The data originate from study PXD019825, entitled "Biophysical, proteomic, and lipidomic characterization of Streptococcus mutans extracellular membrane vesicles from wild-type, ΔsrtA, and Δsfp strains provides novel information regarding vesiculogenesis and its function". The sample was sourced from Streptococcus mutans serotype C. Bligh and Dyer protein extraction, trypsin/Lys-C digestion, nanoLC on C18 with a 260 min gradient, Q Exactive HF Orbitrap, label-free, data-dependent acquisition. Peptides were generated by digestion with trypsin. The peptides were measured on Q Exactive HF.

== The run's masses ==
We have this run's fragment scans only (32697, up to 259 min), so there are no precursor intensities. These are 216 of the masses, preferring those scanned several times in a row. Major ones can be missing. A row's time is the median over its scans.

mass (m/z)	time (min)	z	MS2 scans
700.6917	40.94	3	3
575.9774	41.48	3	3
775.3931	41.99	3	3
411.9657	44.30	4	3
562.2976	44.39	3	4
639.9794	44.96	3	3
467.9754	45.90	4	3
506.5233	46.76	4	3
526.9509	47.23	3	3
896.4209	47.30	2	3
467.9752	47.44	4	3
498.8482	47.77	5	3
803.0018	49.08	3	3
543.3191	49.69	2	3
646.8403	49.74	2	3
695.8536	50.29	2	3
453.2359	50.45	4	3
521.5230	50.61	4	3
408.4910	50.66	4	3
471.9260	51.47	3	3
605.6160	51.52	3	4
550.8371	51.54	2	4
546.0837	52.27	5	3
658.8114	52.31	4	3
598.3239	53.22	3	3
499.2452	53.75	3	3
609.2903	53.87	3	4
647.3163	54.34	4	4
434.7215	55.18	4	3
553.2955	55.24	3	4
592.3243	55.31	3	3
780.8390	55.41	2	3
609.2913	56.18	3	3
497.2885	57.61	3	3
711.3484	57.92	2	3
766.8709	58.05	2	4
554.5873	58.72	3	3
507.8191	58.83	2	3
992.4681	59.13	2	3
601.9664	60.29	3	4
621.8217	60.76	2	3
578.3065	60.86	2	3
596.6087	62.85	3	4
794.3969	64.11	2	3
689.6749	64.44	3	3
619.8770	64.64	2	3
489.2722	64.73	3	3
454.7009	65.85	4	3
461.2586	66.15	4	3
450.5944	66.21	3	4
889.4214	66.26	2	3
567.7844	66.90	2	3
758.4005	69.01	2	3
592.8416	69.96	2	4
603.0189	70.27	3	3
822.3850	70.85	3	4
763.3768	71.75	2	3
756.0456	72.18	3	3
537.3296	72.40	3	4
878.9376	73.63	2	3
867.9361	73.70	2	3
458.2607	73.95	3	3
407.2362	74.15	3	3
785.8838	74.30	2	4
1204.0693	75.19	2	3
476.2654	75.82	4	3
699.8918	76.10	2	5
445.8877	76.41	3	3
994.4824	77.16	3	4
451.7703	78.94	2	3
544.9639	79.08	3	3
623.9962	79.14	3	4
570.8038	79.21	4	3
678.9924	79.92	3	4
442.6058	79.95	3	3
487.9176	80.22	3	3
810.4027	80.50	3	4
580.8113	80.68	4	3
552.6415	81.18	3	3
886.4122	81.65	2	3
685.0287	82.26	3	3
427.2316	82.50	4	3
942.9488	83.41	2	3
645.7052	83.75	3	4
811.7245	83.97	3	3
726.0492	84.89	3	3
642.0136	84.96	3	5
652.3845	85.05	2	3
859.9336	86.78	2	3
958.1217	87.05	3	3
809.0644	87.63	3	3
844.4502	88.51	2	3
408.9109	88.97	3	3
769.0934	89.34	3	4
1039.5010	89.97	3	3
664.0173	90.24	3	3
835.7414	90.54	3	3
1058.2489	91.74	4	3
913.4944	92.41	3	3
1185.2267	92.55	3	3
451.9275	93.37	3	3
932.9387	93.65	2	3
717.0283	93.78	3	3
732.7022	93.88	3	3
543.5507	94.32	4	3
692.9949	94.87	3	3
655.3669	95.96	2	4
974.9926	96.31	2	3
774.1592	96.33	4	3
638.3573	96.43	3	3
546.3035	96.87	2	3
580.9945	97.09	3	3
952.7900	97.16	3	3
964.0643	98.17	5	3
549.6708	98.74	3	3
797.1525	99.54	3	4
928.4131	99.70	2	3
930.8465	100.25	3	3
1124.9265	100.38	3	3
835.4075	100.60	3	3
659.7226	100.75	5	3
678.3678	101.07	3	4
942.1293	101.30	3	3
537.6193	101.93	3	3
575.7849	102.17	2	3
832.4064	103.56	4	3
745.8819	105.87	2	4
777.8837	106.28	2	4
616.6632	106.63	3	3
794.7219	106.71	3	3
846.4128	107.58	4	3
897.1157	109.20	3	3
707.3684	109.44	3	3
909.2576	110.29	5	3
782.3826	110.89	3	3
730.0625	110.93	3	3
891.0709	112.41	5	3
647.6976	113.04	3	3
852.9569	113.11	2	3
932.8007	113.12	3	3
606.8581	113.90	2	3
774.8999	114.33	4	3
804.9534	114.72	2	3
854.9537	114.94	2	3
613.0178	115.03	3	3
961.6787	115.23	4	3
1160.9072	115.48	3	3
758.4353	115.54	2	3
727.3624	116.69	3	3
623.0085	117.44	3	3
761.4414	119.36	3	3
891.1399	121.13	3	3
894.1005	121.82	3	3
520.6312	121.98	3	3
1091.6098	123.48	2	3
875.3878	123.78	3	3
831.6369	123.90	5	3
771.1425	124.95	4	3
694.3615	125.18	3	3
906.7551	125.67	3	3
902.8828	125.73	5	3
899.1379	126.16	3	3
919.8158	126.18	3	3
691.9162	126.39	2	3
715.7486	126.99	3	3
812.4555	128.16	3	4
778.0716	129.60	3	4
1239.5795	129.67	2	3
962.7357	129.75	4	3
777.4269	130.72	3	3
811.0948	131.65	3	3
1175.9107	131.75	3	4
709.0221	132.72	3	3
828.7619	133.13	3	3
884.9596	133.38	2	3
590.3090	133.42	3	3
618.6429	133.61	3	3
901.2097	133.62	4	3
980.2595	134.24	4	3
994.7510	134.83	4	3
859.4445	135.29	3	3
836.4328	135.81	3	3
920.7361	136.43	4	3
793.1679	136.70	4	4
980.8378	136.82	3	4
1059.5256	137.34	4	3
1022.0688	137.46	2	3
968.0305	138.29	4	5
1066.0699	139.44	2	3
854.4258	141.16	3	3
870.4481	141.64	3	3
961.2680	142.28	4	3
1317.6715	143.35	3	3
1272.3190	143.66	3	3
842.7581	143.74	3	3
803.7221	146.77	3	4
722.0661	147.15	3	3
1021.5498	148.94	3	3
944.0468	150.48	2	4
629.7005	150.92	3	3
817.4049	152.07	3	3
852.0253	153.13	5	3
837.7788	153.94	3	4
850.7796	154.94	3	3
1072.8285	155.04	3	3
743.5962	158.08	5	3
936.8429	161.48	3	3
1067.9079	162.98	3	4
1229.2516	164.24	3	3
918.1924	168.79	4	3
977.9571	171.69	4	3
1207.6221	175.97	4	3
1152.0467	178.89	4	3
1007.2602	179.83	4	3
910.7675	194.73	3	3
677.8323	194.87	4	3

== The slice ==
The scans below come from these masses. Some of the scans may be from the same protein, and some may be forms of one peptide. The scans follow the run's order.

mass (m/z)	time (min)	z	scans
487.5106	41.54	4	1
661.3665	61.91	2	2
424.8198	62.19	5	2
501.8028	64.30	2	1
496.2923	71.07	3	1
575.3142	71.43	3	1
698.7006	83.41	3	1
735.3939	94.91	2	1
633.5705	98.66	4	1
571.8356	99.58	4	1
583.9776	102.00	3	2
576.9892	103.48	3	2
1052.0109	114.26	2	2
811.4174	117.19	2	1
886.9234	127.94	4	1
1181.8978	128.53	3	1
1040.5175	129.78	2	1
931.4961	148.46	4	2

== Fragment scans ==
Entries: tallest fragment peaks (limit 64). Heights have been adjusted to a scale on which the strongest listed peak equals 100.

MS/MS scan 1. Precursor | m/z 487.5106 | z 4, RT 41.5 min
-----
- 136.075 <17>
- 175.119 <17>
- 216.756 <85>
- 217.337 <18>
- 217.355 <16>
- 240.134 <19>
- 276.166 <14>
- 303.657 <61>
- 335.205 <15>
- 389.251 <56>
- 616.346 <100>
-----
Explained peaks: 616.346 y10++, 389.251 y3+, 240.134 b2-H2O+, 175.119 y1+, 136.075 immonium Y, 276.166 y2+
Suggested sequence: EKIEDTPSRPEYILTR
How sure: 90%
Source protein: Transcriptional regulatory protein WalR (covR, Q93MY4)

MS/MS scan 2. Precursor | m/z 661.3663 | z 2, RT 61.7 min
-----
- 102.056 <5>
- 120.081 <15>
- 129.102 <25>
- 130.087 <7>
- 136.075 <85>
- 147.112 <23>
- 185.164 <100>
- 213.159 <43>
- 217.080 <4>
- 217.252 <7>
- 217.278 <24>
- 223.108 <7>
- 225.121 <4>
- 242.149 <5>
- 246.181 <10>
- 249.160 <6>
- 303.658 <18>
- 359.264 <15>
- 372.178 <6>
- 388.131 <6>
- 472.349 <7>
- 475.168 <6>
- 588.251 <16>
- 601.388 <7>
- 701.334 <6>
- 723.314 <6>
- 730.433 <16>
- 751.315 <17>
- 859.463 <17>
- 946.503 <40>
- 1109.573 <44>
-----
Explained peaks: 185.164 a2+, 136.075 immonium Y, 1109.573 y9+, 213.159 b2+, 946.503 y8+, 129.102 y1-H2O+, 147.112 y1+, 859.463 y7+, 730.433 y6+, 359.264 y3+, 246.181 y2+, 472.349 y4+, 601.388 y5+, 130.087 y1-NH3+, 372.178 internal EEI, 388.131 internal EEE, 475.168 internal SEEE, 102.056 immonium E, 217.080 internal SE
Suggested sequence: VLYSEEEIIVK
How sure: 99%
Source protein: Hypoxanthine-guanine phosphoribosyltransferase (hpt, Q8DWM8)

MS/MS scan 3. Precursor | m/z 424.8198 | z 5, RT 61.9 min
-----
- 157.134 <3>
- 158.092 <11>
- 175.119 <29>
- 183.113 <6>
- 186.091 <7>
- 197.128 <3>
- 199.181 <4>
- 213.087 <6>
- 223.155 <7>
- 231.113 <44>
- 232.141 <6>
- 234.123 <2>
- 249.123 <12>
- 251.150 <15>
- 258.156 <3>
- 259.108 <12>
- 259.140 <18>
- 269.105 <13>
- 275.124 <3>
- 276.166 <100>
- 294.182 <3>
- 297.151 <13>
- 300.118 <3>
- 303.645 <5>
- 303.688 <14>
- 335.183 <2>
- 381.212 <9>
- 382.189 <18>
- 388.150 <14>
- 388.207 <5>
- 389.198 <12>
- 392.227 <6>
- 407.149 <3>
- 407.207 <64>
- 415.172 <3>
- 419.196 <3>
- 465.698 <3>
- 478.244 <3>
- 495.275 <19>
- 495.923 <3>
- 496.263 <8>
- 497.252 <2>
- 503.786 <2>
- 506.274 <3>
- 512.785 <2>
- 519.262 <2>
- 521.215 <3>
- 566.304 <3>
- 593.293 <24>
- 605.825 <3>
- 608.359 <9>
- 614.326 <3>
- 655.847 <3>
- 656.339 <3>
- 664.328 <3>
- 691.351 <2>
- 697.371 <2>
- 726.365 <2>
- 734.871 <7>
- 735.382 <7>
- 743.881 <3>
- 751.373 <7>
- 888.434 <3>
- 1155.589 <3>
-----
Explained peaks: 276.166 y2+, 407.207 y3+, 175.119 y1+, 259.140 y2-NH3+, 251.150 internal LH, 388.150 b3-H2O+, 259.108 b2-H2O+, 389.198 y3-H2O+, 249.123 a2+, 158.092 y1-NH3+, 734.871 b13-H2O++, 751.373 b6-H2O+, 223.155 internal LH-CO, 388.207 internal LHH, 506.274 y4+, 888.434 b7-H2O+, 275.124 internal HH, 743.881 b13++, 258.156 y2-H2O+, 691.351 y6+
Suggested sequence: EFELLHHLATHTGQVMTR
How sure: 90%
Source protein: Transcriptional regulatory protein WalR (covR, Q93MY4)

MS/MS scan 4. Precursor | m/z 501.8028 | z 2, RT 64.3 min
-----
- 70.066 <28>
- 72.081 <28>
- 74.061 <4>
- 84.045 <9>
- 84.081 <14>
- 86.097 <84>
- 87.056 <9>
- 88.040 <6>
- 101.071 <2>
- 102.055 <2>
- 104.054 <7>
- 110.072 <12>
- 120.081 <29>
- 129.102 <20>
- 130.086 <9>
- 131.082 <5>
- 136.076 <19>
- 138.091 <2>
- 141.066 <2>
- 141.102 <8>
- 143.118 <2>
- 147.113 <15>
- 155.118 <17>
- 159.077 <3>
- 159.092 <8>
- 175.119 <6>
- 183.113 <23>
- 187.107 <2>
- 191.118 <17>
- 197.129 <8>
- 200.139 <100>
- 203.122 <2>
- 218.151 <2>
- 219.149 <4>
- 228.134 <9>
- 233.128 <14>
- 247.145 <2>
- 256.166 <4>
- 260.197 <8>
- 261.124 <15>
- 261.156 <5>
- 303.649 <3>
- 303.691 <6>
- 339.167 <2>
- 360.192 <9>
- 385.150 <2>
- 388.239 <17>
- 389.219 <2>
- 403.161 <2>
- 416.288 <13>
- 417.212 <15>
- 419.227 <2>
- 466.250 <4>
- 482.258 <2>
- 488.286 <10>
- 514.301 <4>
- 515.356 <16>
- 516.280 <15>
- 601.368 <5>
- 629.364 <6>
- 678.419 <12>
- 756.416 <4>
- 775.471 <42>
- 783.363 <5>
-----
Explained peaks: 200.139 a2+, 86.097 immonium L/I, 775.471 y7+, 72.081 immonium V, 70.066 immonium P, 129.102 y1-H2O+, 136.076 immonium Y, 388.239 y7++, 515.356 y5+, 516.280 internal PYVGV, 147.113 y1+, 261.124 internal PY, 417.212 internal PYVG, 84.081 immonium K-NH3, 233.128 internal PY-CO, 416.288 y4+, 678.419 y6+, 360.192 internal PYV, 228.134 b2+, 130.086 y1-NH3+, 87.056 a1+, 260.197 y2+, 629.364 internal PYVGVL, 256.166 internal VGV, 419.227 internal YVGV
Suggested sequence: NLPYVGVLK
How sure: 99%
Source protein: Hypoxanthine-guanine phosphoribosyltransferase (hpt, Q8DWM8)

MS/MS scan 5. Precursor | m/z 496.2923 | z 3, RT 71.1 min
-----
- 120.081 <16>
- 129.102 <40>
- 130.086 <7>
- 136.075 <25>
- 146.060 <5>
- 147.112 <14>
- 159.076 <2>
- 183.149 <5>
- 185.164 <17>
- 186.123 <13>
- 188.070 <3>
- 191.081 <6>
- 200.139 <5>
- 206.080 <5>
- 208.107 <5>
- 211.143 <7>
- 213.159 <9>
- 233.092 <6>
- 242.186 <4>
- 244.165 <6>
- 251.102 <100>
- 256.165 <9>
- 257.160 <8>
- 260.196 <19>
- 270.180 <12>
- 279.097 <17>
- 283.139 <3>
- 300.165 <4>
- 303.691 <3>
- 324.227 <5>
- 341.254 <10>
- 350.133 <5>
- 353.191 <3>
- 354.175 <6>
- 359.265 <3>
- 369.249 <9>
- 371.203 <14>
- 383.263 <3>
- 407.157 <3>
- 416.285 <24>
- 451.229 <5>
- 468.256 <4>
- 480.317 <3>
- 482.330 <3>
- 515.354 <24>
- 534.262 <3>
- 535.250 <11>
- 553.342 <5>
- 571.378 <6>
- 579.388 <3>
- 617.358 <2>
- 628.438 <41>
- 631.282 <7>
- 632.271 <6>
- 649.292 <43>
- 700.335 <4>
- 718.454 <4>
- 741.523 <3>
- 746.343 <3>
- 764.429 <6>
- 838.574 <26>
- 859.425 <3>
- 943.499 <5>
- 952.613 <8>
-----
Explained peaks: 251.102 a2+, 649.292 b6+, 628.438 y6+, 129.102 y1-H2O+, 838.574 y8+, 136.075 immonium Y, 416.285 y4+, 515.354 y5+, 260.196 y2+, 279.097 b2+, 185.164 internal LV-CO, 371.203 internal AGKN, 147.112 y1+, 186.123 internal GK, 270.180 internal LVG, 535.250 b5+, 341.254 y3-H2O+, 256.165 internal VGV, 213.159 internal LV, 369.249 internal LVGV, 952.613 y9+, 257.160 internal AGK, 631.282 b6-H2O+, 130.086 y1-NH3+, 211.143 internal PL, 632.271 b6-NH3+, 324.227 internal PLL, 183.149 internal PL-CO, 350.133 b3+, 242.186 y2-H2O+, 300.165 internal GKN, 741.523 y7+, 859.425 b8+, 579.388 internal PLLVGV, 383.263 internal LLVG, 746.343 b7+, 407.157 b4+, 359.265 y3+, 480.317 internal PLLVG
Suggested sequence: DYAGKNPLLVGVLK
How sure: 99%
Source protein: Hypoxanthine-guanine phosphoribosyltransferase (hpt, Q8DWM8)

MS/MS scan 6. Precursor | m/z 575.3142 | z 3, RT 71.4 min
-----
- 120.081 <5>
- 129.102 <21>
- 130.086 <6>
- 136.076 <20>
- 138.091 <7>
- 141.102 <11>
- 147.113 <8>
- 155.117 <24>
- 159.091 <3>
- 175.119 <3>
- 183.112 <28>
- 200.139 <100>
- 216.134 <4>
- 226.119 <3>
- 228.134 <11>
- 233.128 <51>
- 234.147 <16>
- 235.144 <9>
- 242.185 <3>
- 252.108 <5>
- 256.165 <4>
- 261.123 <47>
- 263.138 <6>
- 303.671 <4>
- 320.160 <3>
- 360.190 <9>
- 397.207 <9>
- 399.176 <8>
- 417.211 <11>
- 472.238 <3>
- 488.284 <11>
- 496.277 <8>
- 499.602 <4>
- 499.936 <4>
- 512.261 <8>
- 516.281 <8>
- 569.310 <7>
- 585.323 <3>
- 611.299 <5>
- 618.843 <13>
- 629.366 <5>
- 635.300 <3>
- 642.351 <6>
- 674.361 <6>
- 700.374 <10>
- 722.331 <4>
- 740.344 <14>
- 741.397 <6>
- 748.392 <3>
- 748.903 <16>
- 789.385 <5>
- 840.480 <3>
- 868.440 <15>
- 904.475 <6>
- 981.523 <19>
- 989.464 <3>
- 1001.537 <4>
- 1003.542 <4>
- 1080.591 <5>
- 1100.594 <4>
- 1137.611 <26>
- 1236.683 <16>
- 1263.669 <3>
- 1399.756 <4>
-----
Relative to scan 4, this peptide measures about 721.33 Da heavier. The peaks in common include that scan's b2+ and y1+. Shifted by that mass, divided by the ion's charge: that scan's y2+ to 981.523 (y8+ here), y4+ to 1137.611 (y10+ here), y5+ to 1236.683 (y11+ here), y6+ to 1399.756 (y12+ here), y7++ to 748.903 (y13++ here).
Explained peaks: 200.139 a2+, 233.128 internal PY-CO, 261.123 internal PY, 1137.611 y10+, 129.102 y1-H2O+, 136.076 immonium Y, 981.523 y8+, 234.147 y2+, 748.903 y13++, 1236.683 y11+, 868.440 y7+, 740.344 y6+, 618.843 y11++, 417.211 internal PYVG, 228.134 b2+, 700.374 y12++, 397.207 y3+, 360.190 internal PYV, 235.144 internal YV-CO, 516.281 internal PYVGV, 147.113 y1+, 496.277 y4+, 569.310 y10++, 263.138 internal YV, 130.086 y1-NH3+, 611.299 y5+, 1080.591 y9+, 629.366 internal PYVGVL, 216.134 y2-H2O+, 499.936 y13+++ isotope, 499.602 y13+++, 722.331 y6-H2O+, 1399.756 y12+, 256.165 internal VGV, 320.160 internal YVG, 472.238 internal KEDV, 242.185 internal LK
Suggested sequence: NLPYVGVLKEDVYSK
How sure: 99%
Source protein: Hypoxanthine-guanine phosphoribosyltransferase (hpt, Q8DWM8)
Apparently also in the isolation window: NHFIPQAEDWEALR [z=3] - 175.119 y1+, 252.108 b2+, 399.176 b3+, 488.284 y4+, 512.261 b4+, 674.361 y5+, 789.385 y6+, 989.464 y8+

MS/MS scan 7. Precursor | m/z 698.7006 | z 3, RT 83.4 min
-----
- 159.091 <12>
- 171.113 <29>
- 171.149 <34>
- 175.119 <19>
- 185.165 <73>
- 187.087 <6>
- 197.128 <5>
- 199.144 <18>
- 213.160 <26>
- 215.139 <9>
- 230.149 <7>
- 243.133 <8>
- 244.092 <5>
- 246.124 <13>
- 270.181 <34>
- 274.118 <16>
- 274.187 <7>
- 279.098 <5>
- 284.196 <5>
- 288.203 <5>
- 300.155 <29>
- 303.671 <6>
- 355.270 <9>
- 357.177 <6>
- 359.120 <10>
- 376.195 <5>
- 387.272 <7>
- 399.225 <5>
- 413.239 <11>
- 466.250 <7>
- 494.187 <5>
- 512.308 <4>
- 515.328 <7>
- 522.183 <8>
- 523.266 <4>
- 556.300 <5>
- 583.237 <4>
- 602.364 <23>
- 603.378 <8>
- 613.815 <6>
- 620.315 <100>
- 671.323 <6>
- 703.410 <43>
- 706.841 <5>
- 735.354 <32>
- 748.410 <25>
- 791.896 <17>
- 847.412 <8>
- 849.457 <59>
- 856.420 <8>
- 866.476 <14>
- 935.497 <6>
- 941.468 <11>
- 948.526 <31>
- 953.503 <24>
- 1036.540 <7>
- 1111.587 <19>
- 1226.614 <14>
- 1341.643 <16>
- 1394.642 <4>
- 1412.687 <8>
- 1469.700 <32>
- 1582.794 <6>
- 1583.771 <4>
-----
Explained peaks: 620.315 y5+, 185.165 a2+, 849.457 y7+, 270.181 b3+, 1469.700 y13+, 735.354 y13++, 948.526 y8+, 171.113 internal IG, 300.155 internal GLE, 213.160 b2+, 748.410 y6+, 1111.587 y9+, 175.119 y1+, 791.896 y14++, 1341.643 y11+, 1226.614 y10+, 941.468 y17++, 413.239 internal IGLE, 359.120 internal GADD, 215.139 internal LE-CO, 243.133 internal LE, 1412.687 y12+, 856.420 y15++, 847.412 y15-H2O++, 466.250 y8-NH3++, 230.149 internal TK, 357.177 internal IGAD, 613.815 y10++, 1582.794 y14+, 671.323 y11++, 244.092 internal GAD, 284.196 internal IGL, 279.098 internal DY, 706.841 y12++, 556.300 y9++, 376.195 y3+, 512.308 b5+, 523.266 y4+
Suggested sequence: VIGLEIGADDYVTKPFSNR
How sure: 99%
Source protein: Transcriptional regulatory protein WalR (covR, Q93MY4)
Apparently also in the isolation window: VVSWYDNEM[+15.9949]SYTSQLVR [z=3] - 199.144 b2+, 274.187 y2+, 387.272 y3+, 515.328 y4+, 602.364 y5+, 703.410 y6+, 866.476 y7+, 953.503 y8+

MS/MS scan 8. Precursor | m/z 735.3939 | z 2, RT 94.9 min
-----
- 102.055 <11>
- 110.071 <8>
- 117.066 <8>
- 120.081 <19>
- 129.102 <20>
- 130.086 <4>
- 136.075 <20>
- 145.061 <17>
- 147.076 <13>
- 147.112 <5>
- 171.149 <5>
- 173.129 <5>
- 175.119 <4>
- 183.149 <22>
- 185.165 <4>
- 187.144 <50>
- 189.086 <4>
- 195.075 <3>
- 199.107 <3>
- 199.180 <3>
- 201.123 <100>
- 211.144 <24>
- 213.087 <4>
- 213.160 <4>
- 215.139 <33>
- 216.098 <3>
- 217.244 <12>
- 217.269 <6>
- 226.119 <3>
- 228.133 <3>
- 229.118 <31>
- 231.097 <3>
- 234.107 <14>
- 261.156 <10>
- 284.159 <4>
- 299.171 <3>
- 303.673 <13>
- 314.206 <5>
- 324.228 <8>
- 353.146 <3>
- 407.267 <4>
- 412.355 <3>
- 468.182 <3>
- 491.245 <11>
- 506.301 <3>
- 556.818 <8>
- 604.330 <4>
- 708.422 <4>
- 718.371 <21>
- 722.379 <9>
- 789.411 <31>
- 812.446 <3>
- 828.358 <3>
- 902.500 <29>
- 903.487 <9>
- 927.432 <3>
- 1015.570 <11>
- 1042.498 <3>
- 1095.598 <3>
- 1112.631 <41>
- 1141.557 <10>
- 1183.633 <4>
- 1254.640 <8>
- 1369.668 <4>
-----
Explained peaks: 201.123 a2+, 187.144 internal LT-CO, 1112.631 y10+, 215.139 internal LT, 789.411 y7+, 229.118 b2+, 902.500 y8+, 211.144 internal PL, 183.149 internal PL-CO, 718.371 y6+, 129.102 y1-H2O+, 102.055 immonium E, 1015.570 y9+, 491.245 y4+, 261.156 y2+, 324.228 internal PLL, 556.818 y10++, 147.112 y1+, 130.086 y1-NH3+, 213.087 internal TE-H2O, 604.330 y5+, 299.171 internal LAN, 1095.598 y10-NH3+, 228.133 internal NL, 231.097 internal TE
Suggested sequence: DIEPLLANLTENK
How sure: 99%
Source protein: 2,3,4,5-tetrahydropyridine-2,6-dicarboxylate N-acetyltransferase (dapH, Q8DVY7)

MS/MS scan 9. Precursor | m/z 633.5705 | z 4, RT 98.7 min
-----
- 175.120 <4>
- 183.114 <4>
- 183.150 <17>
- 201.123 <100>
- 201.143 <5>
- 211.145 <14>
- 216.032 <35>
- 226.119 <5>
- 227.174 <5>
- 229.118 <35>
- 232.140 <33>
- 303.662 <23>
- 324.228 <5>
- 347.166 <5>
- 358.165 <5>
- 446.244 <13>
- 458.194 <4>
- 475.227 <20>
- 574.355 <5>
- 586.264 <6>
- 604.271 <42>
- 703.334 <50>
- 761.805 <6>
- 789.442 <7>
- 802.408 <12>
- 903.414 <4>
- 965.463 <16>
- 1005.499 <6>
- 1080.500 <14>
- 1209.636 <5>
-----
Explained peaks: 201.123 a2+, 703.334 y6+, 604.271 y5+, 229.118 b2+, 232.140 y2+, 475.227 y4+, 183.150 internal PL-CO, 965.463 y8+, 1080.500 y9+, 211.145 internal PL, 802.408 y7+, 586.264 y5-H2O+, 347.166 y3+, 1209.636 b11+, 358.165 b3+, 227.174 internal LL, 324.228 internal PLL, 458.194 y4-NH3+, 175.120 y1+
Suggested sequence: DIEPLLANLTENKDYVVEQDGR
How sure: 99%
Source protein: 2,3,4,5-tetrahydropyridine-2,6-dicarboxylate N-acetyltransferase (dapH, Q8DVY7)

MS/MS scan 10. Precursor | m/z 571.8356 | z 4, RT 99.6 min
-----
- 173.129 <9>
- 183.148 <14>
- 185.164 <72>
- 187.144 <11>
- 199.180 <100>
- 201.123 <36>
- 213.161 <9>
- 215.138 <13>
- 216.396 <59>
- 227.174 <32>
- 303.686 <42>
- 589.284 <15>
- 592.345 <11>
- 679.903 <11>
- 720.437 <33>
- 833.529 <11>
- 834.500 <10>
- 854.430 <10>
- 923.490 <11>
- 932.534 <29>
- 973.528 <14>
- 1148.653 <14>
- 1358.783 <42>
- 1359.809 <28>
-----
Explained peaks: 199.180 a2+, 185.164 internal IV-CO, 1358.783 y12+, 201.123 y2-NH3+, 720.437 y6+, 227.174 b2+, 1148.653 y10+, 592.345 y5+, 923.490 y16++, 833.529 y7+, 679.903 y12++, 213.161 internal IV
Suggested sequence: ILIVDDEKPISDIIKFNLAK
How sure: 90%
Source protein: Transcriptional regulatory protein WalR (covR, Q93MY4)

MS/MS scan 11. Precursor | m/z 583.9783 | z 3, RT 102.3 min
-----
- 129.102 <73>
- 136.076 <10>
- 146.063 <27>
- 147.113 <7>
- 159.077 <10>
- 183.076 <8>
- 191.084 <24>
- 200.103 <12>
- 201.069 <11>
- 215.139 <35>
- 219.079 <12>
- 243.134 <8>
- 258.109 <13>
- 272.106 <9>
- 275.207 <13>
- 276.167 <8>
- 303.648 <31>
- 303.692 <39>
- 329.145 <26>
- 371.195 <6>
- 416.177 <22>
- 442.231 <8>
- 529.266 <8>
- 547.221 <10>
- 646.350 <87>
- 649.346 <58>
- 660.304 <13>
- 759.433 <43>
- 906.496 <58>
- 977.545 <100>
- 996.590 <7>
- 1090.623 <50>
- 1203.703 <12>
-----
Explained peaks: 977.545 y9+, 646.350 y6+, 129.102 y1-H2O+, 906.496 y8+, 1090.623 y10+, 759.433 y7+, 215.139 internal EI-CO, 329.145 internal AQE, 191.084 a2+, 416.177 internal SAQE, 275.207 y2+, 258.109 internal QE, 660.304 b6+, 219.079 b2+, 1203.703 y11+, 200.103 internal AQ, 201.069 b2-H2O+, 547.221 b5+, 159.077 internal SA, 272.106 b3-H2O+, 442.231 internal AQEI, 243.134 internal EI, 147.113 y1+
Suggested sequence: MSAQEIIAFIGNAEKK
How sure: 99%
Source protein: 2,3,4,5-tetrahydropyridine-2,6-dicarboxylate N-acetyltransferase (dapH, Q8DVY7)

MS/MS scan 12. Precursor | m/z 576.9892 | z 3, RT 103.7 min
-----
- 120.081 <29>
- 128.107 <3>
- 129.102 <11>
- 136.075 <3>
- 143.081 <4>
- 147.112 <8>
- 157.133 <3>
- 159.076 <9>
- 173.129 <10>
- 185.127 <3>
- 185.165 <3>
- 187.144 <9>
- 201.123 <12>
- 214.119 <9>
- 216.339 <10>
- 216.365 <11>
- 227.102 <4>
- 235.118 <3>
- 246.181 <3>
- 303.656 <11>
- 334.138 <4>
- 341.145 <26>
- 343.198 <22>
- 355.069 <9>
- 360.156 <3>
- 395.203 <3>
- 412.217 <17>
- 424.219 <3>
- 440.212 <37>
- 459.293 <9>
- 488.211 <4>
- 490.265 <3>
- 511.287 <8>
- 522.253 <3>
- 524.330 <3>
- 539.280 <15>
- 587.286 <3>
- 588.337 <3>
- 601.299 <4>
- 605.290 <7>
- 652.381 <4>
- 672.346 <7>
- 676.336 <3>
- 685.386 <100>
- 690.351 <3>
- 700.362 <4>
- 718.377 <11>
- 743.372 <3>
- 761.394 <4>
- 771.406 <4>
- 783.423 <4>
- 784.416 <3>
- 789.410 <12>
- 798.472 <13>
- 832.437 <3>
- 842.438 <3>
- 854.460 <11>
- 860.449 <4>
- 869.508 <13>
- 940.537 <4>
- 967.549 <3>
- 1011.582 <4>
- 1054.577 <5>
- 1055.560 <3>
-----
Explained peaks: 685.386 y6+, 440.212 internal PENV, 120.081 immonium F, 341.145 internal PEN, 343.198 y6++, 539.280 internal PENVV, 869.508 y8+, 798.472 y7+, 201.123 b2+, 789.410 b8+, 129.102 y1-H2O+, 718.377 b7+, 173.129 y3++, 214.119 internal NV, 459.293 y4+, 147.112 y1+, 605.290 b6+, 860.449 b9+, 1011.582 y10+, 940.537 y9+, 227.102 internal PE, 334.138 internal FEG, 700.362 b7-H2O+, 771.406 b8-H2O+, 143.081 internal AA, 157.133 internal AL-CO, 588.337 y5+, 185.127 internal AL, 587.286 b6-H2O+, 246.181 y2+, 842.438 b9-H2O+
Suggested sequence: VTFEGALAAALPENVVK
How sure: 99%
Source protein: 2,3,4,5-tetrahydropyridine-2,6-dicarboxylate N-acetyltransferase (dapH, Q8DVY7)

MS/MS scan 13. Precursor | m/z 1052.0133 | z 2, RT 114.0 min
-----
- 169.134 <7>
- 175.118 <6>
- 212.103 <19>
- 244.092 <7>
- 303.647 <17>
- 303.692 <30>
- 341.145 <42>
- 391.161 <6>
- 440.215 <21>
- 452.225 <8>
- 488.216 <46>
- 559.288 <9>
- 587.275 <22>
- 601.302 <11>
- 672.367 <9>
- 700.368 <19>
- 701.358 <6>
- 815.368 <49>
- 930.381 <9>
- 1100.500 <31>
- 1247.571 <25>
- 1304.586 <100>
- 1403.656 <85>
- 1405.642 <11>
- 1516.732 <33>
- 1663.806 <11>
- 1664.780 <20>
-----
Explained peaks: 1304.586 y11+, 1403.656 y12+, 815.368 y6+, 488.216 internal PNEF, 341.145 internal PNE, 1516.732 y13+, 1100.500 y9+, 1247.571 y10+, 587.275 b5+, 440.215 b4+, 212.103 internal PN, 700.368 b6+, 1663.806 y14+, 672.367 a6+, 559.288 a5+, 452.225 y3+, 169.134 a2+, 244.092 internal NE, 175.118 y1+, 391.161 internal NEF
Suggested sequence: VPNEFIVGFGLDYAENYR
How sure: 99%
Source protein: Hypoxanthine-guanine phosphoribosyltransferase (hpt, Q8DWM8)

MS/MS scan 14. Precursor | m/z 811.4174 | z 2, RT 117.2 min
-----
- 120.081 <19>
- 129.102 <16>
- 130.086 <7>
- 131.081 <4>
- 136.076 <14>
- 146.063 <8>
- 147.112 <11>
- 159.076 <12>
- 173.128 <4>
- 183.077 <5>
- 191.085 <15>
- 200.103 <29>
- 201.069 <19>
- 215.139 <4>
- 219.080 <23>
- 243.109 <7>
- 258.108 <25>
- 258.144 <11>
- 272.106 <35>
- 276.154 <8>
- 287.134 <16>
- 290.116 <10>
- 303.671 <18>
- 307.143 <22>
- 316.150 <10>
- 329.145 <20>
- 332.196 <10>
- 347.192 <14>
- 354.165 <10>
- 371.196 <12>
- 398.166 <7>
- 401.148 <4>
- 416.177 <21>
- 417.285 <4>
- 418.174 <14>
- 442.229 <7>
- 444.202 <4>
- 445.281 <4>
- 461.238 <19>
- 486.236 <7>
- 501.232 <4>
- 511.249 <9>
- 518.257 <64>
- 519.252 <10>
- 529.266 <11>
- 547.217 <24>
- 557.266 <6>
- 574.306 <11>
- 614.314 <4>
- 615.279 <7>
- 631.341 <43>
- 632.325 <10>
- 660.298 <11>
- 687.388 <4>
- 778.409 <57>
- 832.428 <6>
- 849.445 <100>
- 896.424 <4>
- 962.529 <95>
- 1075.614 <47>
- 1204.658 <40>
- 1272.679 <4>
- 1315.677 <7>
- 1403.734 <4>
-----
Compared with scan 11, the neutral mass is about 128.09 Da lighter. Shared peaks include scan 11's b2+, b5+, b6+ and y1+. Moved by the same mass: that scan's y6+ to 518.257 (y5+ here), y7+ to 631.341 (y6+ here), y8+ to 778.409 (y7+ here), y9+ to 849.445 (y8+ here), y10+ to 962.529 (y9+ here).
Explained peaks: 849.445 y8+, 962.529 y9+, 518.257 y5+, 778.409 y7+, 1075.614 y10+, 631.341 y6+, 1204.658 y11+, 272.106 b3-H2O+, 200.103 internal AQ, 258.108 internal QE, 547.217 b5+, 219.080 b2+, 416.177 internal SAQE, 329.145 internal AQE, 201.069 b2-H2O+, 461.238 y4+, 120.081 immonium F, 129.102 y1-H2O+, 287.134 internal SAQ, 191.085 a2+, 347.192 y3+, 418.174 b4+, 159.076 internal SA, 258.144 y2-H2O+, 147.112 y1+, 660.298 b6+, 290.116 b3+, 332.196 internal IAF, 276.154 y2+, 1315.677 y12-NH3+, 130.086 y1-NH3+, 243.109 internal GNA, 442.229 internal AQEI, 131.081 internal SA-CO, 401.148 b4-NH3+, 614.314 y6-NH3+, 445.281 internal IIAF, 501.232 y5-NH3+
Suggested sequence: MSAQEIIAFIGNAEK
How sure: 99%
Source protein: 2,3,4,5-tetrahydropyridine-2,6-dicarboxylate N-acetyltransferase (dapH, Q8DVY7)

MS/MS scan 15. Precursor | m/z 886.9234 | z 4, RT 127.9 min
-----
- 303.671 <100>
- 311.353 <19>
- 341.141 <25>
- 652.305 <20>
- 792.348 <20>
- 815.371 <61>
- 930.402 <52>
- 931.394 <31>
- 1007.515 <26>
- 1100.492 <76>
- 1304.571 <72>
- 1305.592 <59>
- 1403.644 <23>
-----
Explained peaks: 1100.492 y9+, 1304.571 y11+, 815.371 y6+, 930.402 y7+, 341.141 internal PNE, 1403.644 y12+, 652.305 y5+
Suggested sequence: VVDIDADYVC[+57.0215]YKVPNEFIVGFGLDYAENYR at M+1
How sure: 50%
Competing matches: VVDIDADYVC[+57.0215]YKVPN[+0.9840]EFIVGFGLDYAENYR, 10%
Source protein: Hypoxanthine-guanine phosphoribosyltransferase (hpt, Q8DWM8), if the peptide is right

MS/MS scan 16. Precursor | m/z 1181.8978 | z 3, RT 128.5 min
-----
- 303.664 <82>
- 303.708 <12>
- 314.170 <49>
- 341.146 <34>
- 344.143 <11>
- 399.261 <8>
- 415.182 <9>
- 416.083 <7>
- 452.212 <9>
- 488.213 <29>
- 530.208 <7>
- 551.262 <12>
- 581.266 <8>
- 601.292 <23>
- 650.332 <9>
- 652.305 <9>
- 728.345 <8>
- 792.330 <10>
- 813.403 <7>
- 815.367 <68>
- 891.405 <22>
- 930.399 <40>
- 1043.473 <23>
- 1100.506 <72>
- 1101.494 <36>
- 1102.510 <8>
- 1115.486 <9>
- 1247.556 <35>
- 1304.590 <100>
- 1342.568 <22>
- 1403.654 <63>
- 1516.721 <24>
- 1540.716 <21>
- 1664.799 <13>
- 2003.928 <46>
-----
Compared with scan 13, the neutral mass is about 1440.66 Da heavier. Shared peaks include scan 13's y6+, y9+, y10+, y11+, y12+ and y13+.
Explained peaks: 1304.590 y11+, 1100.506 y9+, 815.367 y6+, 1403.654 y12+, 314.170 b3+, 2003.928 y17+, 930.399 y7+, 1247.556 y10+, 341.146 internal PNE, 488.213 internal PNEF, 1516.721 y13+, 601.292 internal PNEFI, 1043.473 y8+, 891.405 b8+, 1540.716 b13+, 551.262 internal VC[+57.0215]YK, 344.143 internal DID, 652.305 y5+, 415.182 internal DIDA, 581.266 y4+, 728.345 b7+
Suggested sequence: VVDIDADYVC[+57.0215]YKVPNEFIVGFGLDYAENYR
How sure: 90%
Source protein: Hypoxanthine-guanine phosphoribosyltransferase (hpt, Q8DWM8)

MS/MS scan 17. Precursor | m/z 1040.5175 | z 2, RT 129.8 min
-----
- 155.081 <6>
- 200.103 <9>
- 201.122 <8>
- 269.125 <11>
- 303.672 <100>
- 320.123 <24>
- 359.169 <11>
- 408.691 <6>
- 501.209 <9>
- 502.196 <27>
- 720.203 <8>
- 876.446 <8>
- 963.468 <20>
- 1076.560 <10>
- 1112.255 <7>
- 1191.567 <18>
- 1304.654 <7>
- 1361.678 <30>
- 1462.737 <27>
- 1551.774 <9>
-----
Explained peaks: 1361.678 y13+, 502.196 b5-NH3+, 1462.737 y14+, 320.123 internal GFD, 963.468 y9+, 1191.567 y11+, 1076.560 y10+, 501.209 b5-H2O+, 200.103 b2+, 876.446 y8+, 201.122 y2-NH3+, 1304.654 y12+
Suggested sequence: QAGFDVTGLDLSADMLDLAK
How sure: 90%
Source protein: Class I SAM-dependent methyltransferase (IGS65_009400, A0AAX1K2L8)

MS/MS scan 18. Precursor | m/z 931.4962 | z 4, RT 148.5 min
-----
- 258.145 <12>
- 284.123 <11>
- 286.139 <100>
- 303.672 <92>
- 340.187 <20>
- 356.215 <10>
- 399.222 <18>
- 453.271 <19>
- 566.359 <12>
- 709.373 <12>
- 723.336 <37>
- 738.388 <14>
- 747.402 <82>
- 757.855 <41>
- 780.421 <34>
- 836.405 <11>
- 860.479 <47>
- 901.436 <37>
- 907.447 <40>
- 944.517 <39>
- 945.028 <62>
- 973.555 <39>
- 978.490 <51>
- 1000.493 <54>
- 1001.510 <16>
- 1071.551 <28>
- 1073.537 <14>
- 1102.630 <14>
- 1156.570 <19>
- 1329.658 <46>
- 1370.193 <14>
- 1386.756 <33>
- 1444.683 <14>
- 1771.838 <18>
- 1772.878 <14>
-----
Explained peaks: 286.139 internal IGD, 747.402 y7+, 1000.493 b9+, 860.479 y8+, 757.855 b14++, 973.555 y9+, 901.436 b8+, 1386.756 y13+, 1071.551 b10+, 340.187 internal IPE, 453.271 internal IPEI, 399.222 internal IIGD, 1771.838 b17+, 258.145 internal SAV, 284.123 internal PDA, 356.215 internal EII
Suggested sequence: RTENIESAVAEENASGIPEIIIGDLQILPDAFVAK
How sure: 90%
Source protein: Transcriptional regulatory protein WalR (covR, Q93MY4)

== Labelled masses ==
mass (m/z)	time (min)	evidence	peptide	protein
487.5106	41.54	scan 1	EKIEDTPSRPEYILTR	covR
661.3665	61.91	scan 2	VLYSEEEIIVK	hpt
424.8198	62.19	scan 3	EFELLHHLATHTGQVMTR	covR
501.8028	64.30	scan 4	NLPYVGVLK	hpt
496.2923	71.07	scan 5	DYAGKNPLLVGVLK	hpt
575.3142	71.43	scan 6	NLPYVGVLKEDVYSK	hpt
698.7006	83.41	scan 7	VIGLEIGADDYVTKPFSNR	covR
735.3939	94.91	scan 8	DIEPLLANLTENK	dapH
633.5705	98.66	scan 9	DIEPLLANLTENKDYVVEQDGR	dapH
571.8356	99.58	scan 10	ILIVDDEKPISDIIKFNLAK	covR
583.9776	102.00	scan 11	MSAQEIIAFIGNAEKK	dapH
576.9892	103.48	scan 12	VTFEGALAAALPENVVK	dapH
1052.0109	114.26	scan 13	VPNEFIVGFGLDYAENYR	hpt
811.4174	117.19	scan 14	MSAQEIIAFIGNAEK	dapH
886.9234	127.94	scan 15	VVDIDADYVC[+57.0215]YKVPNEFIVGFGLDYAENYR at M+1 (only a guess)	hpt, if the peptide is right
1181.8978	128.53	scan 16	VVDIDADYVC[+57.0215]YKVPNEFIVGFGLDYAENYR	hpt
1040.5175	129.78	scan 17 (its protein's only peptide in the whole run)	QAGFDVTGLDLSADMLDLAK	Class I SAM-dependent methyltransferase (A0AAX1K2L8) (rests on one peptide)
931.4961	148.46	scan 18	RTENIESAVAEENASGIPEIIIGDLQILPDAFVAK	covR

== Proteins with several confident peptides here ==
- Scans 1, 3, 7, 10 and 18: 5 peptides of Transcriptional regulatory protein WalR (covR, Q93MY4). These scans cover residues 4-23, 88-106, 118-152, 164-181 and 209-224 of its 235 residues.
- Scans 2, 4, 5, 6, 13 and 16: 6 peptides of Hypoxanthine-guanine phosphoribosyltransferase (hpt, Q8DWM8). These scans cover residues 9-19, 30-43 and 136-180 of its 180 residues. Scan 15 may belong here too.
- Scans 8, 9, 11, 12 and 14: 5 peptides of 2,3,4,5-tetrahydropyridine-2,6-dicarboxylate N-acetyltransferase (dapH, Q8DVY7). These scans cover residues 6-21, 26-42 and 53-74 of its 232 residues.